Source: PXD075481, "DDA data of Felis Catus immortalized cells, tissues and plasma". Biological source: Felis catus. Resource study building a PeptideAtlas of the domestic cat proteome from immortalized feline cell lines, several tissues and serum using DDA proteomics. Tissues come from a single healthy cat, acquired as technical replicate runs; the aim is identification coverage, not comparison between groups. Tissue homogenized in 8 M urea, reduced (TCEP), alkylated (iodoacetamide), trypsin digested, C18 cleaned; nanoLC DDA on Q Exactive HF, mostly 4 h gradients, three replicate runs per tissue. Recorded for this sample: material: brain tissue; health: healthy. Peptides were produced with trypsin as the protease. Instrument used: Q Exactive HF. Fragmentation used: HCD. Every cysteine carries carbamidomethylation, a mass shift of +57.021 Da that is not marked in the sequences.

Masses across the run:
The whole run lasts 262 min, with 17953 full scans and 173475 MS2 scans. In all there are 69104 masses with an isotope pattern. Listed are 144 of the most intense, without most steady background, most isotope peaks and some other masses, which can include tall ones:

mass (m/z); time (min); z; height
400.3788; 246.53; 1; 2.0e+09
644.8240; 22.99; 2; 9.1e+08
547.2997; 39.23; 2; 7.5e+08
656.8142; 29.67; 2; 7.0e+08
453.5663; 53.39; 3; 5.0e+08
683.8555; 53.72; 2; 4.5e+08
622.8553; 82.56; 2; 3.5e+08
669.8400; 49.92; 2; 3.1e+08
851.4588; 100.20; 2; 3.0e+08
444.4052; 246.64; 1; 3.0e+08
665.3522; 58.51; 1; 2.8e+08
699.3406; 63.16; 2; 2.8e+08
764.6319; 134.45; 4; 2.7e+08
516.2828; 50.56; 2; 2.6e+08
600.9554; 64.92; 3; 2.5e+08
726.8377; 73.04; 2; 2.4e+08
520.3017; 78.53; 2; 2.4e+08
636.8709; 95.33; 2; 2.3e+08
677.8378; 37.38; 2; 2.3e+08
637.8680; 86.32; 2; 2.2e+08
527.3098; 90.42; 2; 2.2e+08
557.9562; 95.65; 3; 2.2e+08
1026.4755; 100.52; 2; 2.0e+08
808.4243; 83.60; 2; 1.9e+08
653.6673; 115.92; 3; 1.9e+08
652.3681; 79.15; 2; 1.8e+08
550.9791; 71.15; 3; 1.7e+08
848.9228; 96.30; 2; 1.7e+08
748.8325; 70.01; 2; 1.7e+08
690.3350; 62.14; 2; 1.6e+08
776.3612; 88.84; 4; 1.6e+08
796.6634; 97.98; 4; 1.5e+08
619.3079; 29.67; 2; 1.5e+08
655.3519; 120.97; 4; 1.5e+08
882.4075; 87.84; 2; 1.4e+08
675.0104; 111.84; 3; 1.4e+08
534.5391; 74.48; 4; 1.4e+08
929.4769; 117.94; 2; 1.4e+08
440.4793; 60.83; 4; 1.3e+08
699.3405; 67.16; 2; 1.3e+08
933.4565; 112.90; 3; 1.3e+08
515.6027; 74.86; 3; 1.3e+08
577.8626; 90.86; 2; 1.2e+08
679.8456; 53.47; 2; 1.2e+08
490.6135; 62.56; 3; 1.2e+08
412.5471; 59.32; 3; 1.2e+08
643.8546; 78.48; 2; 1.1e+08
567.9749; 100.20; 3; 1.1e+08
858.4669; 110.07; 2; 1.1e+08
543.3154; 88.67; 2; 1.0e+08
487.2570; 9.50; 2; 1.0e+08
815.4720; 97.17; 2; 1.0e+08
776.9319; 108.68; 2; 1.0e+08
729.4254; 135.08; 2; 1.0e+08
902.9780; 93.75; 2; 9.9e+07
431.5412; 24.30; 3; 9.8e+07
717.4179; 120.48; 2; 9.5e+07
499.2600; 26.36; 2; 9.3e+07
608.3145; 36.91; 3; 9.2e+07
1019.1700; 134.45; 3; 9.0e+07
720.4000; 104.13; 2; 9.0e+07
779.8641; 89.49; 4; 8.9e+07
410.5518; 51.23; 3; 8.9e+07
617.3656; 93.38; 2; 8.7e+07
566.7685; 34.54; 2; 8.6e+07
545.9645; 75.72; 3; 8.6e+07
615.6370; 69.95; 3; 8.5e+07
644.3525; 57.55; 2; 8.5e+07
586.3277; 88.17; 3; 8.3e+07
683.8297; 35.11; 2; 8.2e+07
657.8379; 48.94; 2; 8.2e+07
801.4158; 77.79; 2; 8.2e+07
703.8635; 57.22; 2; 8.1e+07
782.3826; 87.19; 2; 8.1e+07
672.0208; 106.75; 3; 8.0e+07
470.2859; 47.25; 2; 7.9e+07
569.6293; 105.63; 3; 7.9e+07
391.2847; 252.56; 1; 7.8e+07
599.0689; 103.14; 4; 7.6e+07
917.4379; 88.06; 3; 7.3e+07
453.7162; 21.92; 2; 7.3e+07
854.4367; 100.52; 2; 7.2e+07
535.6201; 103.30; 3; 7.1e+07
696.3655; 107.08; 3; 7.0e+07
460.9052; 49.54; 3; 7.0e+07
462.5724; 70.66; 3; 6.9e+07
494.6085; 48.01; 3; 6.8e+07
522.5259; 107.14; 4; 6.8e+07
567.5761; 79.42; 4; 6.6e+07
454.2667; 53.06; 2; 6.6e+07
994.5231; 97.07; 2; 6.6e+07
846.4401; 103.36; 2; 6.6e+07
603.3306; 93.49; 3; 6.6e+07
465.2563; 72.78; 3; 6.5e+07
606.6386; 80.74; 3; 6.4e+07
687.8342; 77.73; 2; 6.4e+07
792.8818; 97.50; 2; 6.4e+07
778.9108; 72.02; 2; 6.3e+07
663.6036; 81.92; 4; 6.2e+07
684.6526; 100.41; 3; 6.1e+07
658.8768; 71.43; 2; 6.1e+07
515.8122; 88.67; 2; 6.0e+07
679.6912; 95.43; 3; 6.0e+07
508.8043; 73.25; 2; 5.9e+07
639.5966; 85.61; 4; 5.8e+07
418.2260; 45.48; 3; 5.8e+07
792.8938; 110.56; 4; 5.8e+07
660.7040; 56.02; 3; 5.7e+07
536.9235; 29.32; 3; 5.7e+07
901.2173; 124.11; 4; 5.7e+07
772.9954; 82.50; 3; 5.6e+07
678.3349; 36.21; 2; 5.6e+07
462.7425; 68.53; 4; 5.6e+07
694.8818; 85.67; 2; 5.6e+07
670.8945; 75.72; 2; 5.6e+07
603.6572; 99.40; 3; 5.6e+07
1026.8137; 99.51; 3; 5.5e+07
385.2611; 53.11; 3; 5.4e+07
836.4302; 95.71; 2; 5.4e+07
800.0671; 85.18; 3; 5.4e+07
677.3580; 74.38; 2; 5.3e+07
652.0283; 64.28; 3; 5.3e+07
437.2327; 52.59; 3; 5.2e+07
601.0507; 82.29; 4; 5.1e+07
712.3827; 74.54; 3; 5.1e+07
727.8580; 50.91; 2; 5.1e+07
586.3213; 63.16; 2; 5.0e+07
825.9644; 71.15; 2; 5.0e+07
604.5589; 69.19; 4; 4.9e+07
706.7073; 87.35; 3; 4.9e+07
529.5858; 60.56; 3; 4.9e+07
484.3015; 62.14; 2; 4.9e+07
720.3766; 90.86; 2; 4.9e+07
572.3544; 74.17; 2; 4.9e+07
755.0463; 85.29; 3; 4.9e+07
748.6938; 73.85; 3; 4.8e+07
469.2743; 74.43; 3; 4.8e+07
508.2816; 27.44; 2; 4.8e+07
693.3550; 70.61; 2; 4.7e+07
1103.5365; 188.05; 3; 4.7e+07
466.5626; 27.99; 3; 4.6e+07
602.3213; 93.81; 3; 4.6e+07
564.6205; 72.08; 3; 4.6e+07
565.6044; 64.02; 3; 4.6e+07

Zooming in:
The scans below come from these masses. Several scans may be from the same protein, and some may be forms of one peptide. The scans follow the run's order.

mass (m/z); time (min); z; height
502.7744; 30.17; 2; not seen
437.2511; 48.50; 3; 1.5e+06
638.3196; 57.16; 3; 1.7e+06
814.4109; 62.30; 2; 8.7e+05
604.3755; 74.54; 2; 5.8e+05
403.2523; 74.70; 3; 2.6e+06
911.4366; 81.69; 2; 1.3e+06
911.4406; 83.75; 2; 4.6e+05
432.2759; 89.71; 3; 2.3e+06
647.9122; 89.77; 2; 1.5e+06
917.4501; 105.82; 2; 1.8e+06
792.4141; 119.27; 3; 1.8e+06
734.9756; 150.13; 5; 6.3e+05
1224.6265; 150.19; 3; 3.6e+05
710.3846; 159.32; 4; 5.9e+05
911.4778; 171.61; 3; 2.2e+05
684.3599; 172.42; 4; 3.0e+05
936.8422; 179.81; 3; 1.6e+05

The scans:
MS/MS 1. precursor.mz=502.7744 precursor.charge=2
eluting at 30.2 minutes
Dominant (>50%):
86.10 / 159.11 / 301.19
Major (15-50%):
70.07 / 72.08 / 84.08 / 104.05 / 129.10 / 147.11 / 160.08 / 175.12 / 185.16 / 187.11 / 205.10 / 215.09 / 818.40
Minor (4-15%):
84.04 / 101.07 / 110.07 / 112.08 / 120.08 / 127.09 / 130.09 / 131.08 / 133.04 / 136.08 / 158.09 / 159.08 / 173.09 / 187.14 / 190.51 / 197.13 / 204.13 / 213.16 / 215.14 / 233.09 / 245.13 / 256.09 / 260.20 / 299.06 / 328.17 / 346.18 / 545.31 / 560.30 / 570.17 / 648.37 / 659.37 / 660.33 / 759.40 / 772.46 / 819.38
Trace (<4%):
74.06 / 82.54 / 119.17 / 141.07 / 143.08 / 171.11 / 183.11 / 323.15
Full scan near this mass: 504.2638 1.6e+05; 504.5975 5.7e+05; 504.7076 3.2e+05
Ion assignments:
m/z 147.11: y(1)
m/z 204.13: y(2)
m/z 301.19: y(3)
m/z 560.30: y(6)
m/z 659.37: y(7)
m/z 772.46: y(8)
m/z 233.09: b(2)
m/z 346.18: b(3)
m/z 129.10: y(1)-H2O
m/z 130.09: y(1)-NH3
m/z 187.11: y(2)-NH3
m/z 215.09: b(2)-H2O
m/z 328.17: b(3)-H2O
m/z 205.10: a(2)
m/z 131.08: int(SA-CO)
m/z 141.07: int(SA-H2O)
m/z 159.08: int(SA)
m/z 173.09: int(AT)
m/z 185.16: int(LV-CO)
m/z 187.14: int(TL-CO)
m/z 197.13: int(TL-H2O)
m/z 213.16: int(LV)
m/z 215.14: int(TL)
m/z 70.07: imm. P
m/z 72.08: imm. V
m/z 74.06: imm. T
m/z 84.08: imm. K-NH3
m/z 86.10: imm. L/I
m/z 104.05: imm. M
Best match: MTLVSATPGK
How sure: very strong
Protein: Thioesterase domain-containing protein (ACOT13, A0ABI7ZDU6)

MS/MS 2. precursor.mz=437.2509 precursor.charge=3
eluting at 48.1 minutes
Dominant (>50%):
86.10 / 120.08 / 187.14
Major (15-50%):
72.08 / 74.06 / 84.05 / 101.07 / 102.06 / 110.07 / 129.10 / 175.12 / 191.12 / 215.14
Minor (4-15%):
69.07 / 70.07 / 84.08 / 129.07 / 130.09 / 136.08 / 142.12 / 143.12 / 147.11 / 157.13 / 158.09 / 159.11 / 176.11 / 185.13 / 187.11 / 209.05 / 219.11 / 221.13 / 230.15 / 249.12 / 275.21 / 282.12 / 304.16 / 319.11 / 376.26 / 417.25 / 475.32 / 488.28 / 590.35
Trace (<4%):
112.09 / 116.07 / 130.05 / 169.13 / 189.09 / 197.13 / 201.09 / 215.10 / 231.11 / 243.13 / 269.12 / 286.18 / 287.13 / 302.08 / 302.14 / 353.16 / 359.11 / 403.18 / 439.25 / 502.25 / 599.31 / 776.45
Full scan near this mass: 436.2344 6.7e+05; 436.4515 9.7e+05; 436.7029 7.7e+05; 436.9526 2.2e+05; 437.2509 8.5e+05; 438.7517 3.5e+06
Ion assignments:
m/z 147.11: y(1)
m/z 74.06: y(1)++
m/z 275.21: y(2)
m/z 376.26: y(3)
m/z 475.32: y(4)
m/z 590.35: y(5)
m/z 776.45: y(7)
m/z 439.25: y(8)++
m/z 215.14: b(2)
m/z 286.18: b(3)
m/z 129.10: y(1)-H2O
m/z 130.09: y(1)-NH3
m/z 197.13: b(2)-H2O
m/z 187.14: a(2)
m/z 157.13: int(LA-CO)
m/z 159.11: int(SV-CO)
m/z 185.13: int(LA)
m/z 187.11: int(SV)
m/z 189.09: int(TS)
m/z 191.12: int(AF-CO)
m/z 215.10: int(VD)
m/z 219.11: int(AF)
m/z 221.13: int(FT-CO)
m/z 230.15: int(TK)
m/z 231.11: int(FT-H2O)
m/z 249.12: int(FT)
m/z 403.18: int(TSVD)
m/z 72.08: imm. V
m/z 84.08: imm. K-NH3
m/z 86.10: imm. L/I
m/z 120.08: imm. F
Best match: TLAFTSVDVTKK
How sure: very strong
Protein: Thioesterase domain-containing protein (ACOT13, A0ABI7ZDU6)

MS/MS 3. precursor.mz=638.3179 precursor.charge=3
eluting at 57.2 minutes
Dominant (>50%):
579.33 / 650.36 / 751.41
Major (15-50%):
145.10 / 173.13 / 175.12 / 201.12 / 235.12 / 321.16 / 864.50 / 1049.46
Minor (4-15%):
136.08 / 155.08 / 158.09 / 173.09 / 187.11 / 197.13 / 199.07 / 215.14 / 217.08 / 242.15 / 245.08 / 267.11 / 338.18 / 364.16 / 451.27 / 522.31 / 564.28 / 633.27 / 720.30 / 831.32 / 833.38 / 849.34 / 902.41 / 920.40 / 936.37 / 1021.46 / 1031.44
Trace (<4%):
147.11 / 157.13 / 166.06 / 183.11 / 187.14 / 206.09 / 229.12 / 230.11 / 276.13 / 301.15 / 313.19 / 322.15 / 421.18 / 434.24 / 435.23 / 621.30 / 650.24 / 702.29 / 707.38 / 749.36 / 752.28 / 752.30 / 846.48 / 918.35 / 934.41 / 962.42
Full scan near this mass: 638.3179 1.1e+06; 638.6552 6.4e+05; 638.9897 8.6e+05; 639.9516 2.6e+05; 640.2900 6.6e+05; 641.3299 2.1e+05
Ion assignments:
m/z 175.12: y(1)
m/z 338.18: y(2)
m/z 451.27: y(3)
m/z 522.31: y(4)
m/z 579.33: y(5)
m/z 650.36: y(6)
m/z 751.41: y(7)
m/z 864.50: y(8)
m/z 201.12: b(2)
m/z 435.23: b(4)
m/z 564.28: b(5)
m/z 621.30: b(6)
m/z 833.38: b(8)
m/z 920.40: b(9)
m/z 1049.46: b(10)
m/z 158.09: y(1)-NH3
m/z 321.16: y(2)-NH3
m/z 434.24: y(3)-NH3
m/z 846.48: y(8)-H2O
m/z 183.11: b(2)-H2O
m/z 902.41: b(9)-H2O
m/z 1031.44: b(10)-H2O
m/z 173.13: a(2)
m/z 1021.46: a(10)
m/z 145.10: int(TA-CO)
m/z 155.08: int(GP)
m/z 173.09: int(TA)
m/z 187.14: int(LT-CO)
m/z 197.13: int(LT-H2O)
m/z 199.07: int(SE-H2O)
m/z 215.14: int(LT)
m/z 217.08: int(SE)
m/z 230.11: int(TAG)
m/z 235.12: int(PH)
m/z 242.15: int(GAL)
m/z 267.11: int(HE)
m/z 301.15: int(TAGA)
m/z 313.19: int(AGAL)
m/z 322.15: int(SPH)
m/z 364.16: int(PHE)
m/z 421.18: int(PHEG)
m/z 633.27: int(PHEGPD)
m/z 136.08: imm. Y
Best match: LSPHEGPDSELTAGALYR
How sure: very strong
Protein: Dynactin subunit 1 (DCTN1, A0ABI7YC85)

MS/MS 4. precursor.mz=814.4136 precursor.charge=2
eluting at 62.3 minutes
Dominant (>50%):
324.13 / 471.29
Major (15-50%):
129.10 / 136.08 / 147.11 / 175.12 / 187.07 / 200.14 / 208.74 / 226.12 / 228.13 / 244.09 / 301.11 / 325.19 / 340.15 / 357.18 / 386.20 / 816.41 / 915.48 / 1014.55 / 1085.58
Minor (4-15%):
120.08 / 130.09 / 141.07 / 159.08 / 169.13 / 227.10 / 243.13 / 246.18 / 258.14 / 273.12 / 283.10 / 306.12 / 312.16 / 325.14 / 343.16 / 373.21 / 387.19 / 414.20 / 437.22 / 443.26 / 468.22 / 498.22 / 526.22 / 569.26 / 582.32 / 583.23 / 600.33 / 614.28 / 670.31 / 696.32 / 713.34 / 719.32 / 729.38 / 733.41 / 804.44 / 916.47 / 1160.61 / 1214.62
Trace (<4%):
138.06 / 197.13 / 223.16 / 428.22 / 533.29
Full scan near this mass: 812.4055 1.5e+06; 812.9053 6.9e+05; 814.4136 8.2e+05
Ion assignments:
m/z 147.11: y(1)
m/z 246.18: y(2)
m/z 471.29: y(4)
m/z 600.33: y(5)
m/z 729.38: y(6)
m/z 816.41: y(7)
m/z 915.48: y(8)
m/z 1014.55: y(9)
m/z 1085.58: y(10)
m/z 1214.62: y(11)
m/z 187.07: b(2)
m/z 301.11: b(3)
m/z 414.20: b(4)
m/z 614.28: b(6)
m/z 713.34: b(7)
m/z 129.10: y(1)-H2O
m/z 130.09: y(1)-NH3
m/z 582.32: y(5)-H2O
m/z 283.10: b(3)-H2O
m/z 526.22: b(5)-NH3
m/z 696.32: b(7)-NH3
m/z 159.08: a(2)
m/z 273.12: a(3)
m/z 386.20: a(4)
m/z 200.14: int(NL-CO)
m/z 226.12: int(PQ)
m/z 227.10: int(EP)
m/z 228.13: int(NL)
m/z 243.13: int(LE)
m/z 244.09: int(EN)
m/z 325.19: int(PQV)
m/z 357.18: int(ENL)
m/z 428.22: int(NLEA)
Best match: GENLEAVVSEEPQVK
How sure: very strong
Protein: CD99 antigen-like protein 2 (CD99L2, A0ABI7VRH6)

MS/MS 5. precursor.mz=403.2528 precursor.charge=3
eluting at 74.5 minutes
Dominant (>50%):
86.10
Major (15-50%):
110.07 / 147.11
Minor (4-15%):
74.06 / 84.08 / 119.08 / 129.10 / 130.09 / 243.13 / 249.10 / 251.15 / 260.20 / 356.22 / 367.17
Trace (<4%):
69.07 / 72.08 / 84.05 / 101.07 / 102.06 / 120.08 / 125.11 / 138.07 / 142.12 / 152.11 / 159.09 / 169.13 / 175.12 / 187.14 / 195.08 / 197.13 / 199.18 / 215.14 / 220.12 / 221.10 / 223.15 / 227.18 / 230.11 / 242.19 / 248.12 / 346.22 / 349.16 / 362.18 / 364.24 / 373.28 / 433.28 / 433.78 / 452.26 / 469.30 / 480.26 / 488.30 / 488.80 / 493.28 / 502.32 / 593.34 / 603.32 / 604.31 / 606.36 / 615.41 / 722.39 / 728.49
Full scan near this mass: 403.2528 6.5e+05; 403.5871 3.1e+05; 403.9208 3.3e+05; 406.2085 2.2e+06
Ion assignments:
m/z 147.11: y(1)
m/z 74.06: y(1)++
m/z 260.20: y(2)
m/z 373.28: y(3)
m/z 187.14: y(3)++
m/z 502.32: y(4)
m/z 615.41: y(5)
m/z 728.49: y(6)
m/z 433.28: y(7)++
m/z 215.14: b(2)
m/z 480.26: b(4)
m/z 593.34: b(5)
m/z 129.10: y(1)-H2O
m/z 130.09: y(1)-NH3
m/z 242.19: y(2)-H2O
m/z 488.30: y(8)-H2O++
m/z 197.13: b(2)-H2O
m/z 452.26: a(4)
m/z 199.18: int(LL-CO)
m/z 223.15: int(HL-CO)
m/z 227.18: int(LL)
m/z 230.11: int(TQ)
m/z 243.13: int(LE)
m/z 251.15: int(HL)
m/z 349.16: int(TQH-H2O)
m/z 356.22: int(LLE)
m/z 364.24: int(HLL)
m/z 367.17: int(TQH)
m/z 469.30: int(LLEL)
m/z 493.28: int(HLLE)
m/z 84.05: imm. E-H2O
m/z 84.08: imm. K-NH3
m/z 86.10: imm. L/I
m/z 101.07: imm. Q
m/z 102.06: imm. E
m/z 110.07: imm. H
m/z 488.80: y(8)-H2O++ M+1
Best match: LTQHLLELLK
How sure: very strong
Protein: Thioesterase domain-containing protein (ACOT13, A0ABI7ZDU6)

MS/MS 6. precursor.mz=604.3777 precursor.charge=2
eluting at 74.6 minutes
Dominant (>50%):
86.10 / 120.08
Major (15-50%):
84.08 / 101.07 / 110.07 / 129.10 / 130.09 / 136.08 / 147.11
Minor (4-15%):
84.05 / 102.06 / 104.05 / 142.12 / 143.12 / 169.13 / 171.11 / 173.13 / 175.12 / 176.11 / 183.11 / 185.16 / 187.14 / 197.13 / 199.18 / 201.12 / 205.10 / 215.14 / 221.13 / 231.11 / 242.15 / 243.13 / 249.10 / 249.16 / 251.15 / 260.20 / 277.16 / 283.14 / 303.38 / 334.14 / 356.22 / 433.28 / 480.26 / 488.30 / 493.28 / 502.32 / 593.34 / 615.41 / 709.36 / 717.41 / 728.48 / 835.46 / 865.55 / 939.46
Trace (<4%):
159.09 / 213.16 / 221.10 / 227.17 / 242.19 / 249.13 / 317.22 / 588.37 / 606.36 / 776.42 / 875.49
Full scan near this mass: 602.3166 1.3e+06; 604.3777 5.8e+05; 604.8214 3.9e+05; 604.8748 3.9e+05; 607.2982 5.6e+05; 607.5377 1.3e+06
Same neutral mass as scan 5, in a different charge state and at about the same time. Shared peaks include that scan's b(4), b(5), y(1), y(2), y(4), y(5), y(6) and y(7)++.
Ion assignments:
m/z 147.11: y(1)
m/z 260.20: y(2)
m/z 502.32: y(4)
m/z 615.41: y(5)
m/z 728.48: y(6)
m/z 865.55: y(7)
m/z 433.28: y(7)++
m/z 215.14: b(2)
m/z 480.26: b(4)
m/z 593.34: b(5)
m/z 835.46: b(7)
m/z 129.10: y(1)-H2O
m/z 130.09: y(1)-NH3
m/z 242.19: y(2)-H2O
m/z 488.30: y(8)-H2O++
m/z 197.13: b(2)-H2O
m/z 187.14: a(2)
m/z 199.18: int(LL-CO)
m/z 227.17: int(LL)
m/z 243.13: int(LE)
m/z 251.15: int(HL)
m/z 356.22: int(LLE)
m/z 493.28: int(HLLE)
m/z 84.05: imm. E-H2O
m/z 84.08: imm. K-NH3
m/z 86.10: imm. L/I
m/z 101.07: imm. Q
m/z 102.06: imm. E
m/z 110.07: imm. H
Best match: LTQHLLELLK
How sure: very strong
Protein: Thioesterase domain-containing protein (ACOT13, A0ABI7ZDU6)

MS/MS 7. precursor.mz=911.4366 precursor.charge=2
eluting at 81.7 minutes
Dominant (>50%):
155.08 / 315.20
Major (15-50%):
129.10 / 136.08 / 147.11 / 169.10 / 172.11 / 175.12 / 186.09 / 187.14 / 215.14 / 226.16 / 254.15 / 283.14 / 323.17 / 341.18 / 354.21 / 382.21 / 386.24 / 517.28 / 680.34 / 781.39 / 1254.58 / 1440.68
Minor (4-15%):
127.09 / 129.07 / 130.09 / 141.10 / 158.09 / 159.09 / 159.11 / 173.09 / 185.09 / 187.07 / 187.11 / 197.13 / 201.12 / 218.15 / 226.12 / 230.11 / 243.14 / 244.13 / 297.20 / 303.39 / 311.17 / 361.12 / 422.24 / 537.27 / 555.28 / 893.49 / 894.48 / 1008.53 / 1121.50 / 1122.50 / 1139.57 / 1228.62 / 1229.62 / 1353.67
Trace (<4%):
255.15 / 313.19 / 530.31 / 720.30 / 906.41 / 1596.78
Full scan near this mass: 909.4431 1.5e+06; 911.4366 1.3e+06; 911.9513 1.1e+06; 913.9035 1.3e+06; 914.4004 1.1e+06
Ion assignments:
m/z 147.11: y(1)
m/z 218.15: y(2)
m/z 315.20: y(3)
m/z 386.24: y(4)
m/z 517.28: y(5)
m/z 680.34: y(6)
m/z 781.39: y(7)
m/z 894.48: y(8)
m/z 1008.53: y(9)
m/z 1139.57: y(10)
m/z 1254.58: y(11)
m/z 1440.68: y(13)
m/z 1596.78: y(15)
m/z 129.07: b(2)
m/z 226.12: b(3)
m/z 283.14: b(4)
m/z 382.21: b(5)
m/z 129.10: y(1)-H2O
m/z 130.09: y(1)-NH3
m/z 201.12: y(2)-NH3
m/z 354.21: a(5)
m/z 244.13: int(GVS)
m/z 254.15: int(PGV)
m/z 341.18: int(PGVS)
m/z 361.12: int(DMN)
m/z 555.28: int(PGVSVD)
m/z 136.08: imm. Y
Best match: GAPGVSVDMNITYMAPAK
How sure: very strong
Protein: Thioesterase domain-containing protein (ACOT13, A0ABI7ZDU6)

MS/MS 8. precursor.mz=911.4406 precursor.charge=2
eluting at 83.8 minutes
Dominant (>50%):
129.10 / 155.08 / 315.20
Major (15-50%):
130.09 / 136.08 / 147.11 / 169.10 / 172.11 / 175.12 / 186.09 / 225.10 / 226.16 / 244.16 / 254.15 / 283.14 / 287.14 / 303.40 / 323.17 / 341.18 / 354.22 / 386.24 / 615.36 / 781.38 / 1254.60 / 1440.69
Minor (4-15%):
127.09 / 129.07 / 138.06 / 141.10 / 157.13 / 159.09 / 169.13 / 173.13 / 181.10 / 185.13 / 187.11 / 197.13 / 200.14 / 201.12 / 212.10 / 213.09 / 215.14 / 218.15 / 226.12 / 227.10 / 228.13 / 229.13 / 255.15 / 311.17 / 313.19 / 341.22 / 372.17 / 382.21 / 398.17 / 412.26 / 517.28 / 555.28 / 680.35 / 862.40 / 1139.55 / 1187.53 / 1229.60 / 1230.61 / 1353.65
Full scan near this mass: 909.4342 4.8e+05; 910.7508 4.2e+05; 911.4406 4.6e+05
The same precursor as scan 7, but 2 min later. Recurring here: that scan's y(3), y(4), y(5), y(6), y(7), y(10), y(11) and y(13).
Ion assignments:
m/z 147.11: y(1)
m/z 218.15: y(2)
m/z 315.20: y(3)
m/z 386.24: y(4)
m/z 517.28: y(5)
m/z 680.35: y(6)
m/z 781.38: y(7)
m/z 1139.55: y(10)
m/z 1254.60: y(11)
m/z 1353.65: y(12)
m/z 1440.69: y(13)
m/z 129.07: b(2)
m/z 226.12: b(3)
m/z 283.14: b(4)
m/z 382.21: b(5)
m/z 129.10: y(1)-H2O
m/z 130.09: y(1)-NH3
m/z 200.14: y(2)-H2O
m/z 201.12: y(2)-NH3
m/z 255.15: a(4)
m/z 354.22: a(5)
m/z 254.15: int(PGV)
m/z 341.18: int(PGVS)
m/z 555.28: int(PGVSVD)
m/z 136.08: imm. Y
Best match: GAPGVSVDMNITYMAPAK
How sure: very strong
Protein: Thioesterase domain-containing protein (ACOT13, A0ABI7ZDU6)

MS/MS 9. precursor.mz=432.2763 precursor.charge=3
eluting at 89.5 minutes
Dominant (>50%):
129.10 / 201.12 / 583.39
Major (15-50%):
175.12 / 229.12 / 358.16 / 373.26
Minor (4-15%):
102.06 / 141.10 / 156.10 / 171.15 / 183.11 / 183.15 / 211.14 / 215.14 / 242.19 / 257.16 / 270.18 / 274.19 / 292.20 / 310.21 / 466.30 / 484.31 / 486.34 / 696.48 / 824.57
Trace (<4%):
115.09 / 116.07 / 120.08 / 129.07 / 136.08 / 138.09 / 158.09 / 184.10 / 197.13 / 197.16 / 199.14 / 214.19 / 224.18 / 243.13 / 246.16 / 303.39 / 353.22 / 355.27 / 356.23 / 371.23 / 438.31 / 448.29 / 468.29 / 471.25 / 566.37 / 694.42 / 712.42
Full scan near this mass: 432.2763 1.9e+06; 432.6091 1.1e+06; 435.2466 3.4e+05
Ion assignments:
m/z 175.12: y(1)
m/z 274.19: y(2)
m/z 373.26: y(3)
m/z 486.34: y(4)
m/z 583.39: y(5)
m/z 292.20: y(5)++
m/z 696.48: y(6)
m/z 824.57: y(7)
m/z 229.12: b(2)
m/z 358.16: b(3)
m/z 471.25: b(4)
m/z 712.42: b(6)
m/z 158.09: y(1)-NH3
m/z 257.16: y(2)-NH3
m/z 356.23: y(3)-NH3
m/z 566.37: y(5)-NH3
m/z 694.42: b(6)-H2O
m/z 201.12: a(2)
m/z 171.15: int(VV-CO)
m/z 183.15: int(IP-CO)
m/z 199.14: int(VV)
m/z 211.14: int(IP)
m/z 214.19: int(IK-CO)
m/z 215.14: int(LE-CO)
m/z 242.19: int(IK)
m/z 243.13: int(LE)
m/z 310.21: int(PIV)
m/z 353.22: int(EIK-H2O)
m/z 355.27: int(IKI)
m/z 371.23: int(EIK)
m/z 484.31: int(LEIK)
m/z 102.06: imm. E
Best match: DLEIKIPIVVR
How sure: very strong
Protein: Succinate--CoA ligase [ADP-forming] subunit beta, mitochondrial (SUCLA2, A0ABI7ZC75)

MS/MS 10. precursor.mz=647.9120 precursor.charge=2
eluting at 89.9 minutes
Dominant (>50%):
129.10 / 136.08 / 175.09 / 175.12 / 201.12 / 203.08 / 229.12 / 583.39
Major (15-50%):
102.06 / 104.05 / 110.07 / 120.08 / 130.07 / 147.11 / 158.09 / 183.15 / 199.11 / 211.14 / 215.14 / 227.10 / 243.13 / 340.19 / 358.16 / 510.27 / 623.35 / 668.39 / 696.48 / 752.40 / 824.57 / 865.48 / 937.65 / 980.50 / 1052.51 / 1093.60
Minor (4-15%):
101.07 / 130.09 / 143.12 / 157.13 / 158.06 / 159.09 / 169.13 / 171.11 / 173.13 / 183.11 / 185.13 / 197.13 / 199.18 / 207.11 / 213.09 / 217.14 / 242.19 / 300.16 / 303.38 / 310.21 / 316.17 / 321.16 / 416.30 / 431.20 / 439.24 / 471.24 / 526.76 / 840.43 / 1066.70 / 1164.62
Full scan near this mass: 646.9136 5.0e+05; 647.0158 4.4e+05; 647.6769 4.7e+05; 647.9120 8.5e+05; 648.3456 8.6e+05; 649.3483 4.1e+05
Same neutral mass as scan 9, in a different charge state and at about the same time. Shared peaks include that scan's b(2), b(3), b(4), y(1), y(5), y(6) and y(7).
Ion assignments:
m/z 175.12: y(1)
m/z 583.39: y(5)
m/z 696.48: y(6)
m/z 824.57: y(7)
m/z 937.65: y(8)
m/z 1066.70: y(9)
m/z 229.12: b(2)
m/z 358.16: b(3)
m/z 471.24: b(4)
m/z 158.09: y(1)-NH3
m/z 201.12: a(2)
m/z 310.21: int(PIV)
m/z 102.06: imm. E
Best match: DLEIKIPIVVR
How sure: very strong
Protein: Succinate--CoA ligase [ADP-forming] subunit beta, mitochondrial (SUCLA2, A0ABI7ZC75)

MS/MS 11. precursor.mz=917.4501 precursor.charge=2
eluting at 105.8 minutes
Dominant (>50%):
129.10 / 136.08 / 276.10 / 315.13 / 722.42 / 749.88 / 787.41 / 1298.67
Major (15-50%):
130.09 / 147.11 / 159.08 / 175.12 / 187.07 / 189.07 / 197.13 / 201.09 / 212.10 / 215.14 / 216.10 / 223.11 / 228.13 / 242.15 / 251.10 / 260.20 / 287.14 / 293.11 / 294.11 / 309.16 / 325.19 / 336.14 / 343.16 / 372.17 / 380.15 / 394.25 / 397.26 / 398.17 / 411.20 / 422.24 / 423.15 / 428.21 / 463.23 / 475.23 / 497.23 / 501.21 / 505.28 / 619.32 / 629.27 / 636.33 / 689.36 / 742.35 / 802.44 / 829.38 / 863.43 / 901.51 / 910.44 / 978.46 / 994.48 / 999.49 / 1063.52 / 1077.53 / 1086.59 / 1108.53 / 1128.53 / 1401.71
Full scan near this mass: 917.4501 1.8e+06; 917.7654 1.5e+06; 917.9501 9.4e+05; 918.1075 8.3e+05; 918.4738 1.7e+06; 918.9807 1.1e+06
Ion assignments:
m/z 147.11: y(1)
m/z 260.20: y(2)
m/z 505.28: y(4)
m/z 863.43: y(8)
m/z 978.46: y(9)
m/z 1077.53: y(10)
m/z 1401.71: y(13)
m/z 749.88: y(14)++
m/z 189.07: b(2)
m/z 336.14: b(3)
m/z 129.10: y(1)-H2O
m/z 130.09: y(1)-NH3
Best match: MGFPPNIVDSAAENMIK
How sure: very strong
Protein: Succinate--CoA ligase [ADP-forming] subunit beta, mitochondrial (SUCLA2, A0ABI7ZC75)
Apparently also in the isolation window: DAQLITVDEKLDITTLTGVPVEHIK (3+, m/z 916.84): b(2) 187.07, b(3) 315.13, y(3) 397.26, b(4) 428.21, y(6) 722.42

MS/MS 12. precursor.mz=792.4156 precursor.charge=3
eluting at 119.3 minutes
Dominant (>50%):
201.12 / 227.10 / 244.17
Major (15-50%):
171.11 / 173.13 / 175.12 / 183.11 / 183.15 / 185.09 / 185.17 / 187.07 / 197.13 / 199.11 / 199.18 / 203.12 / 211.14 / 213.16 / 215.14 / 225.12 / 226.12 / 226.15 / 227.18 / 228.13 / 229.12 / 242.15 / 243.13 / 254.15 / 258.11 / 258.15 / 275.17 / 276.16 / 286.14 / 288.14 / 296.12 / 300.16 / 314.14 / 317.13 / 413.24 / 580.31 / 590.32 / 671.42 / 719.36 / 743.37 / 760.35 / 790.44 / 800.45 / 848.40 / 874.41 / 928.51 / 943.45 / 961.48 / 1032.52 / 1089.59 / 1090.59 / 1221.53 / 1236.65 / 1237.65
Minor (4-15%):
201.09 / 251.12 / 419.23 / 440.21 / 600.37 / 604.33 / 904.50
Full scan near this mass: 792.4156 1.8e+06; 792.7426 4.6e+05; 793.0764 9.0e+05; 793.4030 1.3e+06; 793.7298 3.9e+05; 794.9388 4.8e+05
Ion assignments:
m/z 244.17: y(2)
m/z 600.37: y(6)
m/z 671.42: y(7)
m/z 800.45: y(8)
m/z 928.51: y(9)
m/z 201.12: b(2)
m/z 580.31: b(5)
m/z 743.37: b(6)
m/z 874.41: b(7)
m/z 1221.53: b(10)
m/z 226.15: y(2)-H2O
m/z 183.11: b(2)-H2O
m/z 943.45: b(8)-H2O
m/z 173.13: a(2)
m/z 228.13: int(AGV)
m/z 258.11: int(EAG)
Best match: LSLHEYMSMELLQEAGVSIPK
How sure: very strong
Protein: Succinate--CoA ligase [ADP-forming] subunit beta, mitochondrial (SUCLA2, A0ABI7ZC75)

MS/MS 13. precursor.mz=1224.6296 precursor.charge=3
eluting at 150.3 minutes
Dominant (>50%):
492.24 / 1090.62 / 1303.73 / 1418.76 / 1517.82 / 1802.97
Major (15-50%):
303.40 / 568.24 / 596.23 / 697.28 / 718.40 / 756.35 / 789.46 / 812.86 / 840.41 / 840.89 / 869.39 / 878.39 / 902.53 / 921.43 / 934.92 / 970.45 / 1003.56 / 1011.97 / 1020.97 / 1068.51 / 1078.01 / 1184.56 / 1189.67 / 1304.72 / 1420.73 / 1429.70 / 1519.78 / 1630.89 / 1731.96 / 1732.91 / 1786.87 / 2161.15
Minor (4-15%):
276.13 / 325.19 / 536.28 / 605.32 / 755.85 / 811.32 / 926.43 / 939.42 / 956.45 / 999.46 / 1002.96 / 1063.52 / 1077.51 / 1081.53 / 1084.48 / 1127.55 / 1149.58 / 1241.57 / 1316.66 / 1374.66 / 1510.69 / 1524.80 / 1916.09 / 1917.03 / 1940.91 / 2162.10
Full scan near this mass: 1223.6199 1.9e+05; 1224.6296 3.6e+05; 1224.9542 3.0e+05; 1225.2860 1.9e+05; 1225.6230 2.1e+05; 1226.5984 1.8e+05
Ion assignments:
m/z 492.24: y(4)
m/z 605.32: y(5)
m/z 718.40: y(6)
m/z 789.46: y(7)
m/z 902.53: y(8)
m/z 1003.56: y(9)
m/z 1090.62: y(10)
m/z 1189.67: y(11)
m/z 1303.73: y(12)
m/z 1418.76: y(13)
m/z 1517.82: y(14)
m/z 1630.89: y(15)
m/z 1731.96: y(16)
m/z 1802.97: y(17)
m/z 1916.09: y(18)
m/z 2161.15: y(21)
m/z 596.23: b(5)
m/z 697.28: b(6)
m/z 811.32: b(7)
m/z 939.42: b(8)
m/z 1510.69: b(13)
m/z 755.85: b(13)++
m/z 812.86: b(15)++
m/z 878.39: b(16)++
m/z 934.92: b(17)++
m/z 970.45: b(18)++
m/z 1020.97: b(19)++
m/z 1077.51: b(20)++
m/z 1184.56: b(22)++
m/z 1241.57: b(23)++
m/z 1084.48: b(9)-H2O
m/z 869.39: b(16)-H2O++
m/z 926.43: b(17)-NH3++
m/z 1011.97: b(19)-H2O++
m/z 1068.51: b(20)-H2O++
m/z 568.24: a(5)
m/z 756.35: b(13)++ M+1
m/z 1078.01: b(20)++ M+1
Best match: VEDDHTNKYGTLHGGMIATLVDNVSTLALISTER with an M+1 precursor
How sure: very strong
Protein: Thioesterase domain-containing protein (ACOT13, A0ABI7ZDU6)

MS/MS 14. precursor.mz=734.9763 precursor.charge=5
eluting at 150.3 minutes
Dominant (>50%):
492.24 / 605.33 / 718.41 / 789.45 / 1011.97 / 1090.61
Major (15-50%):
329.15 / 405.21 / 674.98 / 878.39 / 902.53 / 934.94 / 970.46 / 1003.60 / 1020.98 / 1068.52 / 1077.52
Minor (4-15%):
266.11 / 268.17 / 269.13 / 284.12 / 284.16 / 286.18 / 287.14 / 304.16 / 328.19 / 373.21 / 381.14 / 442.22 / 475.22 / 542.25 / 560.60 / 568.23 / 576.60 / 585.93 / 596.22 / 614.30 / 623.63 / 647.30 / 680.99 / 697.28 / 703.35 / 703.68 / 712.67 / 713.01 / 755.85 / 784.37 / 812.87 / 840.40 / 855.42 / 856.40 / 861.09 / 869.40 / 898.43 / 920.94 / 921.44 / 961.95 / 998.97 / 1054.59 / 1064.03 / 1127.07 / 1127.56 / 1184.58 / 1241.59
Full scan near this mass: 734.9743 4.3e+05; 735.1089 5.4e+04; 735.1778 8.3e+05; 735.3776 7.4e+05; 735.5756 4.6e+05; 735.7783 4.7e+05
Ion assignments:
m/z 304.16: y(2)
m/z 405.21: y(3)
m/z 492.24: y(4)
m/z 605.33: y(5)
m/z 718.41: y(6)
m/z 789.45: y(7)
m/z 902.53: y(8)
m/z 1090.61: y(10)
m/z 697.28: b(6)
m/z 755.85: b(13)++
m/z 812.87: b(15)++
m/z 542.25: b(15)+++
m/z 878.39: b(16)++
m/z 585.93: b(16)+++
m/z 934.94: b(17)++
m/z 623.63: b(17)+++
m/z 970.46: b(18)++
m/z 647.30: b(18)+++
m/z 1020.98: b(19)++
m/z 680.99: b(19)+++
m/z 1077.52: b(20)++
m/z 1127.07: b(21)++
m/z 1184.58: b(22)++
m/z 1241.59: b(23)++
m/z 861.09: b(24)+++
m/z 287.14: y(2)-NH3
m/z 475.22: y(4)-NH3
m/z 1011.97: b(19)-H2O++
m/z 1068.52: b(20)-H2O++
m/z 268.17: int(IAT-H2O)
m/z 286.18: int(IAT)
m/z 328.19: int(LVD)
m/z 329.15: int(VDN)
m/z 373.21: int(STLA)
m/z 1127.56: b(21)++ M+1
Best match: VEDDHTNKYGTLHGGMIATLVDNVSTLALISTER
How sure: very strong
Protein: Thioesterase domain-containing protein (ACOT13, A0ABI7ZDU6)

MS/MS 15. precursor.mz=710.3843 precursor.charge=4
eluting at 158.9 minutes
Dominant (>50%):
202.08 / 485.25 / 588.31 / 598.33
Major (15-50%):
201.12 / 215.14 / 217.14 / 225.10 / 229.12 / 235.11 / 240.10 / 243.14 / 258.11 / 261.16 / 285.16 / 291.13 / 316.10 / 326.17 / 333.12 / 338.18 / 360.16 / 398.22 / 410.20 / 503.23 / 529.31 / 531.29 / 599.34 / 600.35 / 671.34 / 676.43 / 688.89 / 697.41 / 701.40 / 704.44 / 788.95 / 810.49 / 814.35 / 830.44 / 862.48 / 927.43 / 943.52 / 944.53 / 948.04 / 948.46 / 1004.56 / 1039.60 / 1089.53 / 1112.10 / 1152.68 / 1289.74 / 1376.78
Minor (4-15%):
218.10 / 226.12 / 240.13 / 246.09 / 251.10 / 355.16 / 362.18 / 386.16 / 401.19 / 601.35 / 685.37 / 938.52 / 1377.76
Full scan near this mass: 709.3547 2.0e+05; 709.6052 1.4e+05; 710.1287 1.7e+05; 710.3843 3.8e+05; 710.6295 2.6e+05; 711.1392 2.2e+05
Ion assignments:
m/z 261.16: y(2)
m/z 398.22: y(3)
m/z 485.25: y(4)
m/z 598.33: y(5)
m/z 697.41: y(6)
m/z 810.49: y(7)
m/z 1039.60: y(9)
m/z 1152.68: y(10)
m/z 1289.74: y(11)
m/z 1376.78: y(12)
m/z 688.89: y(12)++
m/z 788.95: y(14)++
m/z 862.48: y(15)++
m/z 1004.56: y(18)++
m/z 503.23: b(5)
m/z 240.13: b(3)-H2O
m/z 355.16: b(4)-NH3
m/z 927.43: b(9)-NH3
m/z 285.16: int(NGL)
m/z 333.12: int(SNM)
m/z 338.18: int(LSH)
m/z 360.16: int(MLD)
Best match: GISNMLDVNGLFSLSHITQLVLSHNK with an M+1 precursor
How sure: moderate
Could also be: GISNMLDVN[Deamidated]GLFSLSHITQLVLSHNK (very weak)
Protein: Disease resistance R13L4/SHOC-2-like LRR domain-containing protein (RSU1, A0ABI7YT75)

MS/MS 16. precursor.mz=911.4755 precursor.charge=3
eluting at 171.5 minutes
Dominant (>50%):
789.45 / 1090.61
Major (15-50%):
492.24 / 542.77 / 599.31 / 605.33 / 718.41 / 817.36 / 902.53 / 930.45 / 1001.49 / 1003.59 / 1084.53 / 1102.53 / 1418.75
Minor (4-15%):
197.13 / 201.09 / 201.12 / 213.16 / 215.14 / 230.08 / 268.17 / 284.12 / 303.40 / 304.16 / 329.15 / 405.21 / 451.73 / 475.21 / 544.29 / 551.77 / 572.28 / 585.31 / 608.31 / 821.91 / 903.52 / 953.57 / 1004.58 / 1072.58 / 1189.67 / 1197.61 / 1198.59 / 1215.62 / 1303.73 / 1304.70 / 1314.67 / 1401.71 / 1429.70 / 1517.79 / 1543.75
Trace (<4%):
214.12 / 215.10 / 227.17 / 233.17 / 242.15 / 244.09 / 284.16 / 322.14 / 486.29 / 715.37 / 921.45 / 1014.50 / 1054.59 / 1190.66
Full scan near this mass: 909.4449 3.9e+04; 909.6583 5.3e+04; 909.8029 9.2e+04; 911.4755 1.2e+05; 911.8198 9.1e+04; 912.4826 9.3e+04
Compared with scan 14, this peptide measures about 938.44 Da lighter. Shared peaks include that scan's y(2), y(3), y(4), y(5), y(6), y(7), y(8) and y(10). Shifted by that mass, divided by the ion's charge: scan 14's b(19)++ to 551.77 (b(11)++ here), b(20)++ to 608.31 (b(12)++ here), b(22)++ to 715.37 (b(14)++ here).
Ion assignments:
m/z 304.16: y(2)
m/z 405.21: y(3)
m/z 492.24: y(4)
m/z 605.33: y(5)
m/z 718.41: y(6)
m/z 789.45: y(7)
m/z 902.53: y(8)
m/z 1003.59: y(9)
m/z 1090.61: y(10)
m/z 1189.67: y(11)
m/z 1303.73: y(12)
m/z 1418.75: y(13)
m/z 1517.79: y(14)
m/z 322.14: b(3)
m/z 572.28: b(5)
m/z 817.36: b(8)
m/z 930.45: b(9)
m/z 1001.49: b(10)
m/z 1102.53: b(11)
m/z 551.77: b(11)++
m/z 1215.62: b(12)
m/z 608.31: b(12)++
m/z 1314.67: b(13)
m/z 1429.70: b(14)
m/z 715.37: b(14)++
m/z 1543.75: b(15)
m/z 821.91: b(16)++
m/z 475.21: y(4)-NH3
m/z 1072.58: y(10)-H2O
m/z 1401.71: y(13)-NH3
m/z 1084.53: b(11)-H2O
m/z 542.77: b(11)-H2O++
m/z 1197.61: b(12)-H2O
m/z 599.31: b(12)-H2O++
m/z 544.29: a(5)
m/z 197.13: int(TL-H2O)
m/z 201.12: int(IS)
m/z 213.16: int(LV)
m/z 214.12: int(NV)
m/z 215.10: int(VD)
m/z 215.14: int(TL)
m/z 227.17: int(LI)
m/z 230.08: int(DN)
m/z 329.15: int(VDN)
Best match: YGTLHGGMIATLVDNVSTLALISTER
How sure: very strong
Protein: Thioesterase domain-containing protein (ACOT13, A0ABI7ZDU6)

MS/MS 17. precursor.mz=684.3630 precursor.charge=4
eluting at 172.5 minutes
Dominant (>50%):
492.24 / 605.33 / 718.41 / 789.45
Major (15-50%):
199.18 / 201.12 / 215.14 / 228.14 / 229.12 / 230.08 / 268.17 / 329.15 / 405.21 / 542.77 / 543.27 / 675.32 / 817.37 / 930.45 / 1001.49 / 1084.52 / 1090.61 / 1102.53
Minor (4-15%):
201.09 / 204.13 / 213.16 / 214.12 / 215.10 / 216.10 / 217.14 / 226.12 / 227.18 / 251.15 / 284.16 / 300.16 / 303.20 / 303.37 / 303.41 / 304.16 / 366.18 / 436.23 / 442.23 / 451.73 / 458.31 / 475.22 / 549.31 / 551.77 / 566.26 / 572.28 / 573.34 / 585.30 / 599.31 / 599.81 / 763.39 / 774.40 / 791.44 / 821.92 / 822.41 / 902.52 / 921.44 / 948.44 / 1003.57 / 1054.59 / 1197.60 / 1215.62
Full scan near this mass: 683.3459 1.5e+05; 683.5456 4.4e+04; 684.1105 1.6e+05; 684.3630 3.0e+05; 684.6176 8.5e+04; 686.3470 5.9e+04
Ion assignments:
m/z 304.16: y(2)
m/z 405.21: y(3)
m/z 492.24: y(4)
m/z 605.33: y(5)
m/z 718.41: y(6)
m/z 789.45: y(7)
m/z 902.52: y(8)
m/z 1003.57: y(9)
m/z 1090.61: y(10)
m/z 572.28: b(5)
m/z 817.37: b(8)
m/z 930.45: b(9)
m/z 1001.49: b(10)
m/z 1102.53: b(11)
m/z 551.77: b(11)++
m/z 1215.62: b(12)
m/z 821.92: b(16)++
m/z 475.22: y(4)-NH3
m/z 1084.52: b(11)-H2O
m/z 542.77: b(11)-H2O++
m/z 1197.60: b(12)-H2O
m/z 599.31: b(12)-H2O++
m/z 763.39: b(15)-H2O++
m/z 199.18: int(LI-CO)
m/z 201.12: int(IS)
m/z 213.16: int(LV)
m/z 214.12: int(NV)
m/z 215.10: int(VD)
m/z 215.14: int(TL)
m/z 227.18: int(LI)
m/z 230.08: int(DN)
m/z 251.15: int(LH)
m/z 329.15: int(VDN)
m/z 442.23: int(LVDN)
m/z 543.27: b(11)-H2O++ M+1
m/z 599.81: b(12)-H2O++ M+1
m/z 822.41: b(16)++ M+1
Best match: YGTLHGGMIATLVDNVSTLALISTER with an M+2 precursor
How sure: moderate
Could also be: YGTLHGGMIATLVDN[Deamidated]VSTLALISTER with an M+1 precursor (very weak)
Protein: Thioesterase domain-containing protein (ACOT13, A0ABI7ZDU6)

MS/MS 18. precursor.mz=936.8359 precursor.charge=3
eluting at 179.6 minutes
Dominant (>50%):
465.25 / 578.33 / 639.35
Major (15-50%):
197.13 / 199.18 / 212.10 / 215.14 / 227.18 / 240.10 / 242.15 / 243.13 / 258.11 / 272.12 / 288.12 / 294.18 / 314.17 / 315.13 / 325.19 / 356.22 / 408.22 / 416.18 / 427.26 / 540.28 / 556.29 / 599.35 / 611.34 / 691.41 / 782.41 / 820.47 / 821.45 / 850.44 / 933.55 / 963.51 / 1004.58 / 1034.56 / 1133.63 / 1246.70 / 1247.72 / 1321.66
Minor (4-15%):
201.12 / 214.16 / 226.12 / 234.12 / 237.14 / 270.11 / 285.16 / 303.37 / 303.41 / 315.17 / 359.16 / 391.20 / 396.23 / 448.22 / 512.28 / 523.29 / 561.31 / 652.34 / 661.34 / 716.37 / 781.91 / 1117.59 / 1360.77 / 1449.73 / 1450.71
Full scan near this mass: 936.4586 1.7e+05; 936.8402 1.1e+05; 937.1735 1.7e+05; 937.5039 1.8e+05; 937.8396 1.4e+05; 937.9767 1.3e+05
Ion assignments: no ion series assigned
Best match: no peptide assigned

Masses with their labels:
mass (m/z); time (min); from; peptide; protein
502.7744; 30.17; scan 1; MTLVSATPGK; ACOT13
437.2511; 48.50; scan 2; TLAFTSVDVTKK; ACOT13
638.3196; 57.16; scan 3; LSPHEGPDSELTAGALYR; DCTN1
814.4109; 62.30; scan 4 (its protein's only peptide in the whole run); GENLEAVVSEEPQVK; CD99L2 (rests on one peptide)
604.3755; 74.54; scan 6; LTQHLLELLK; ACOT13
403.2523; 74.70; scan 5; LTQHLLELLK; ACOT13
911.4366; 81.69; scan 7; GAPGVSVDMNITYMAPAK; ACOT13
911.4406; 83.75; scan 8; GAPGVSVDMNITYMAPAK; ACOT13
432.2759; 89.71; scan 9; DLEIKIPIVVR; SUCLA2
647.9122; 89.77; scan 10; DLEIKIPIVVR; SUCLA2
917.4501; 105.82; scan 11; MGFPPNIVDSAAENMIK; SUCLA2
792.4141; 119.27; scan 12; LSLHEYMSMELLQEAGVSIPK; SUCLA2
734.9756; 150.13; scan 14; VEDDHTNKYGTLHGGMIATLVDNVSTLALISTER; ACOT13
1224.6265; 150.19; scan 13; VEDDHTNKYGTLHGGMIATLVDNVSTLALISTER with an M+1 precursor; ACOT13
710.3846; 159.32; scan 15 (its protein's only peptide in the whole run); GISNMLDVNGLFSLSHITQLVLSHNK with an M+1 precursor (uncertain); RSU1 (rests on one peptide)
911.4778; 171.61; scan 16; YGTLHGGMIATLVDNVSTLALISTER; ACOT13
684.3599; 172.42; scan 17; YGTLHGGMIATLVDNVSTLALISTER with an M+2 precursor (uncertain); ACOT13
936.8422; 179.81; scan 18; unassigned; -

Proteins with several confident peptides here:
- Scans 1, 2, 5, 6, 7, 8, 13, 14, 16 and 17: 6 peptides of Thioesterase domain-containing protein (ACOT13, A0ABI7ZDU6). These scans cover residues 4-13, 28-37, 44-95 and 112-123 of its 145 residues.
- Scans 9, 10, 11 and 12: 3 peptides of Succinate--CoA ligase [ADP-forming] subunit beta, mitochondrial (SUCLA2, A0ABI7ZC75). These scans cover residues 57-77, 230-246 and 401-411 of its 467 residues.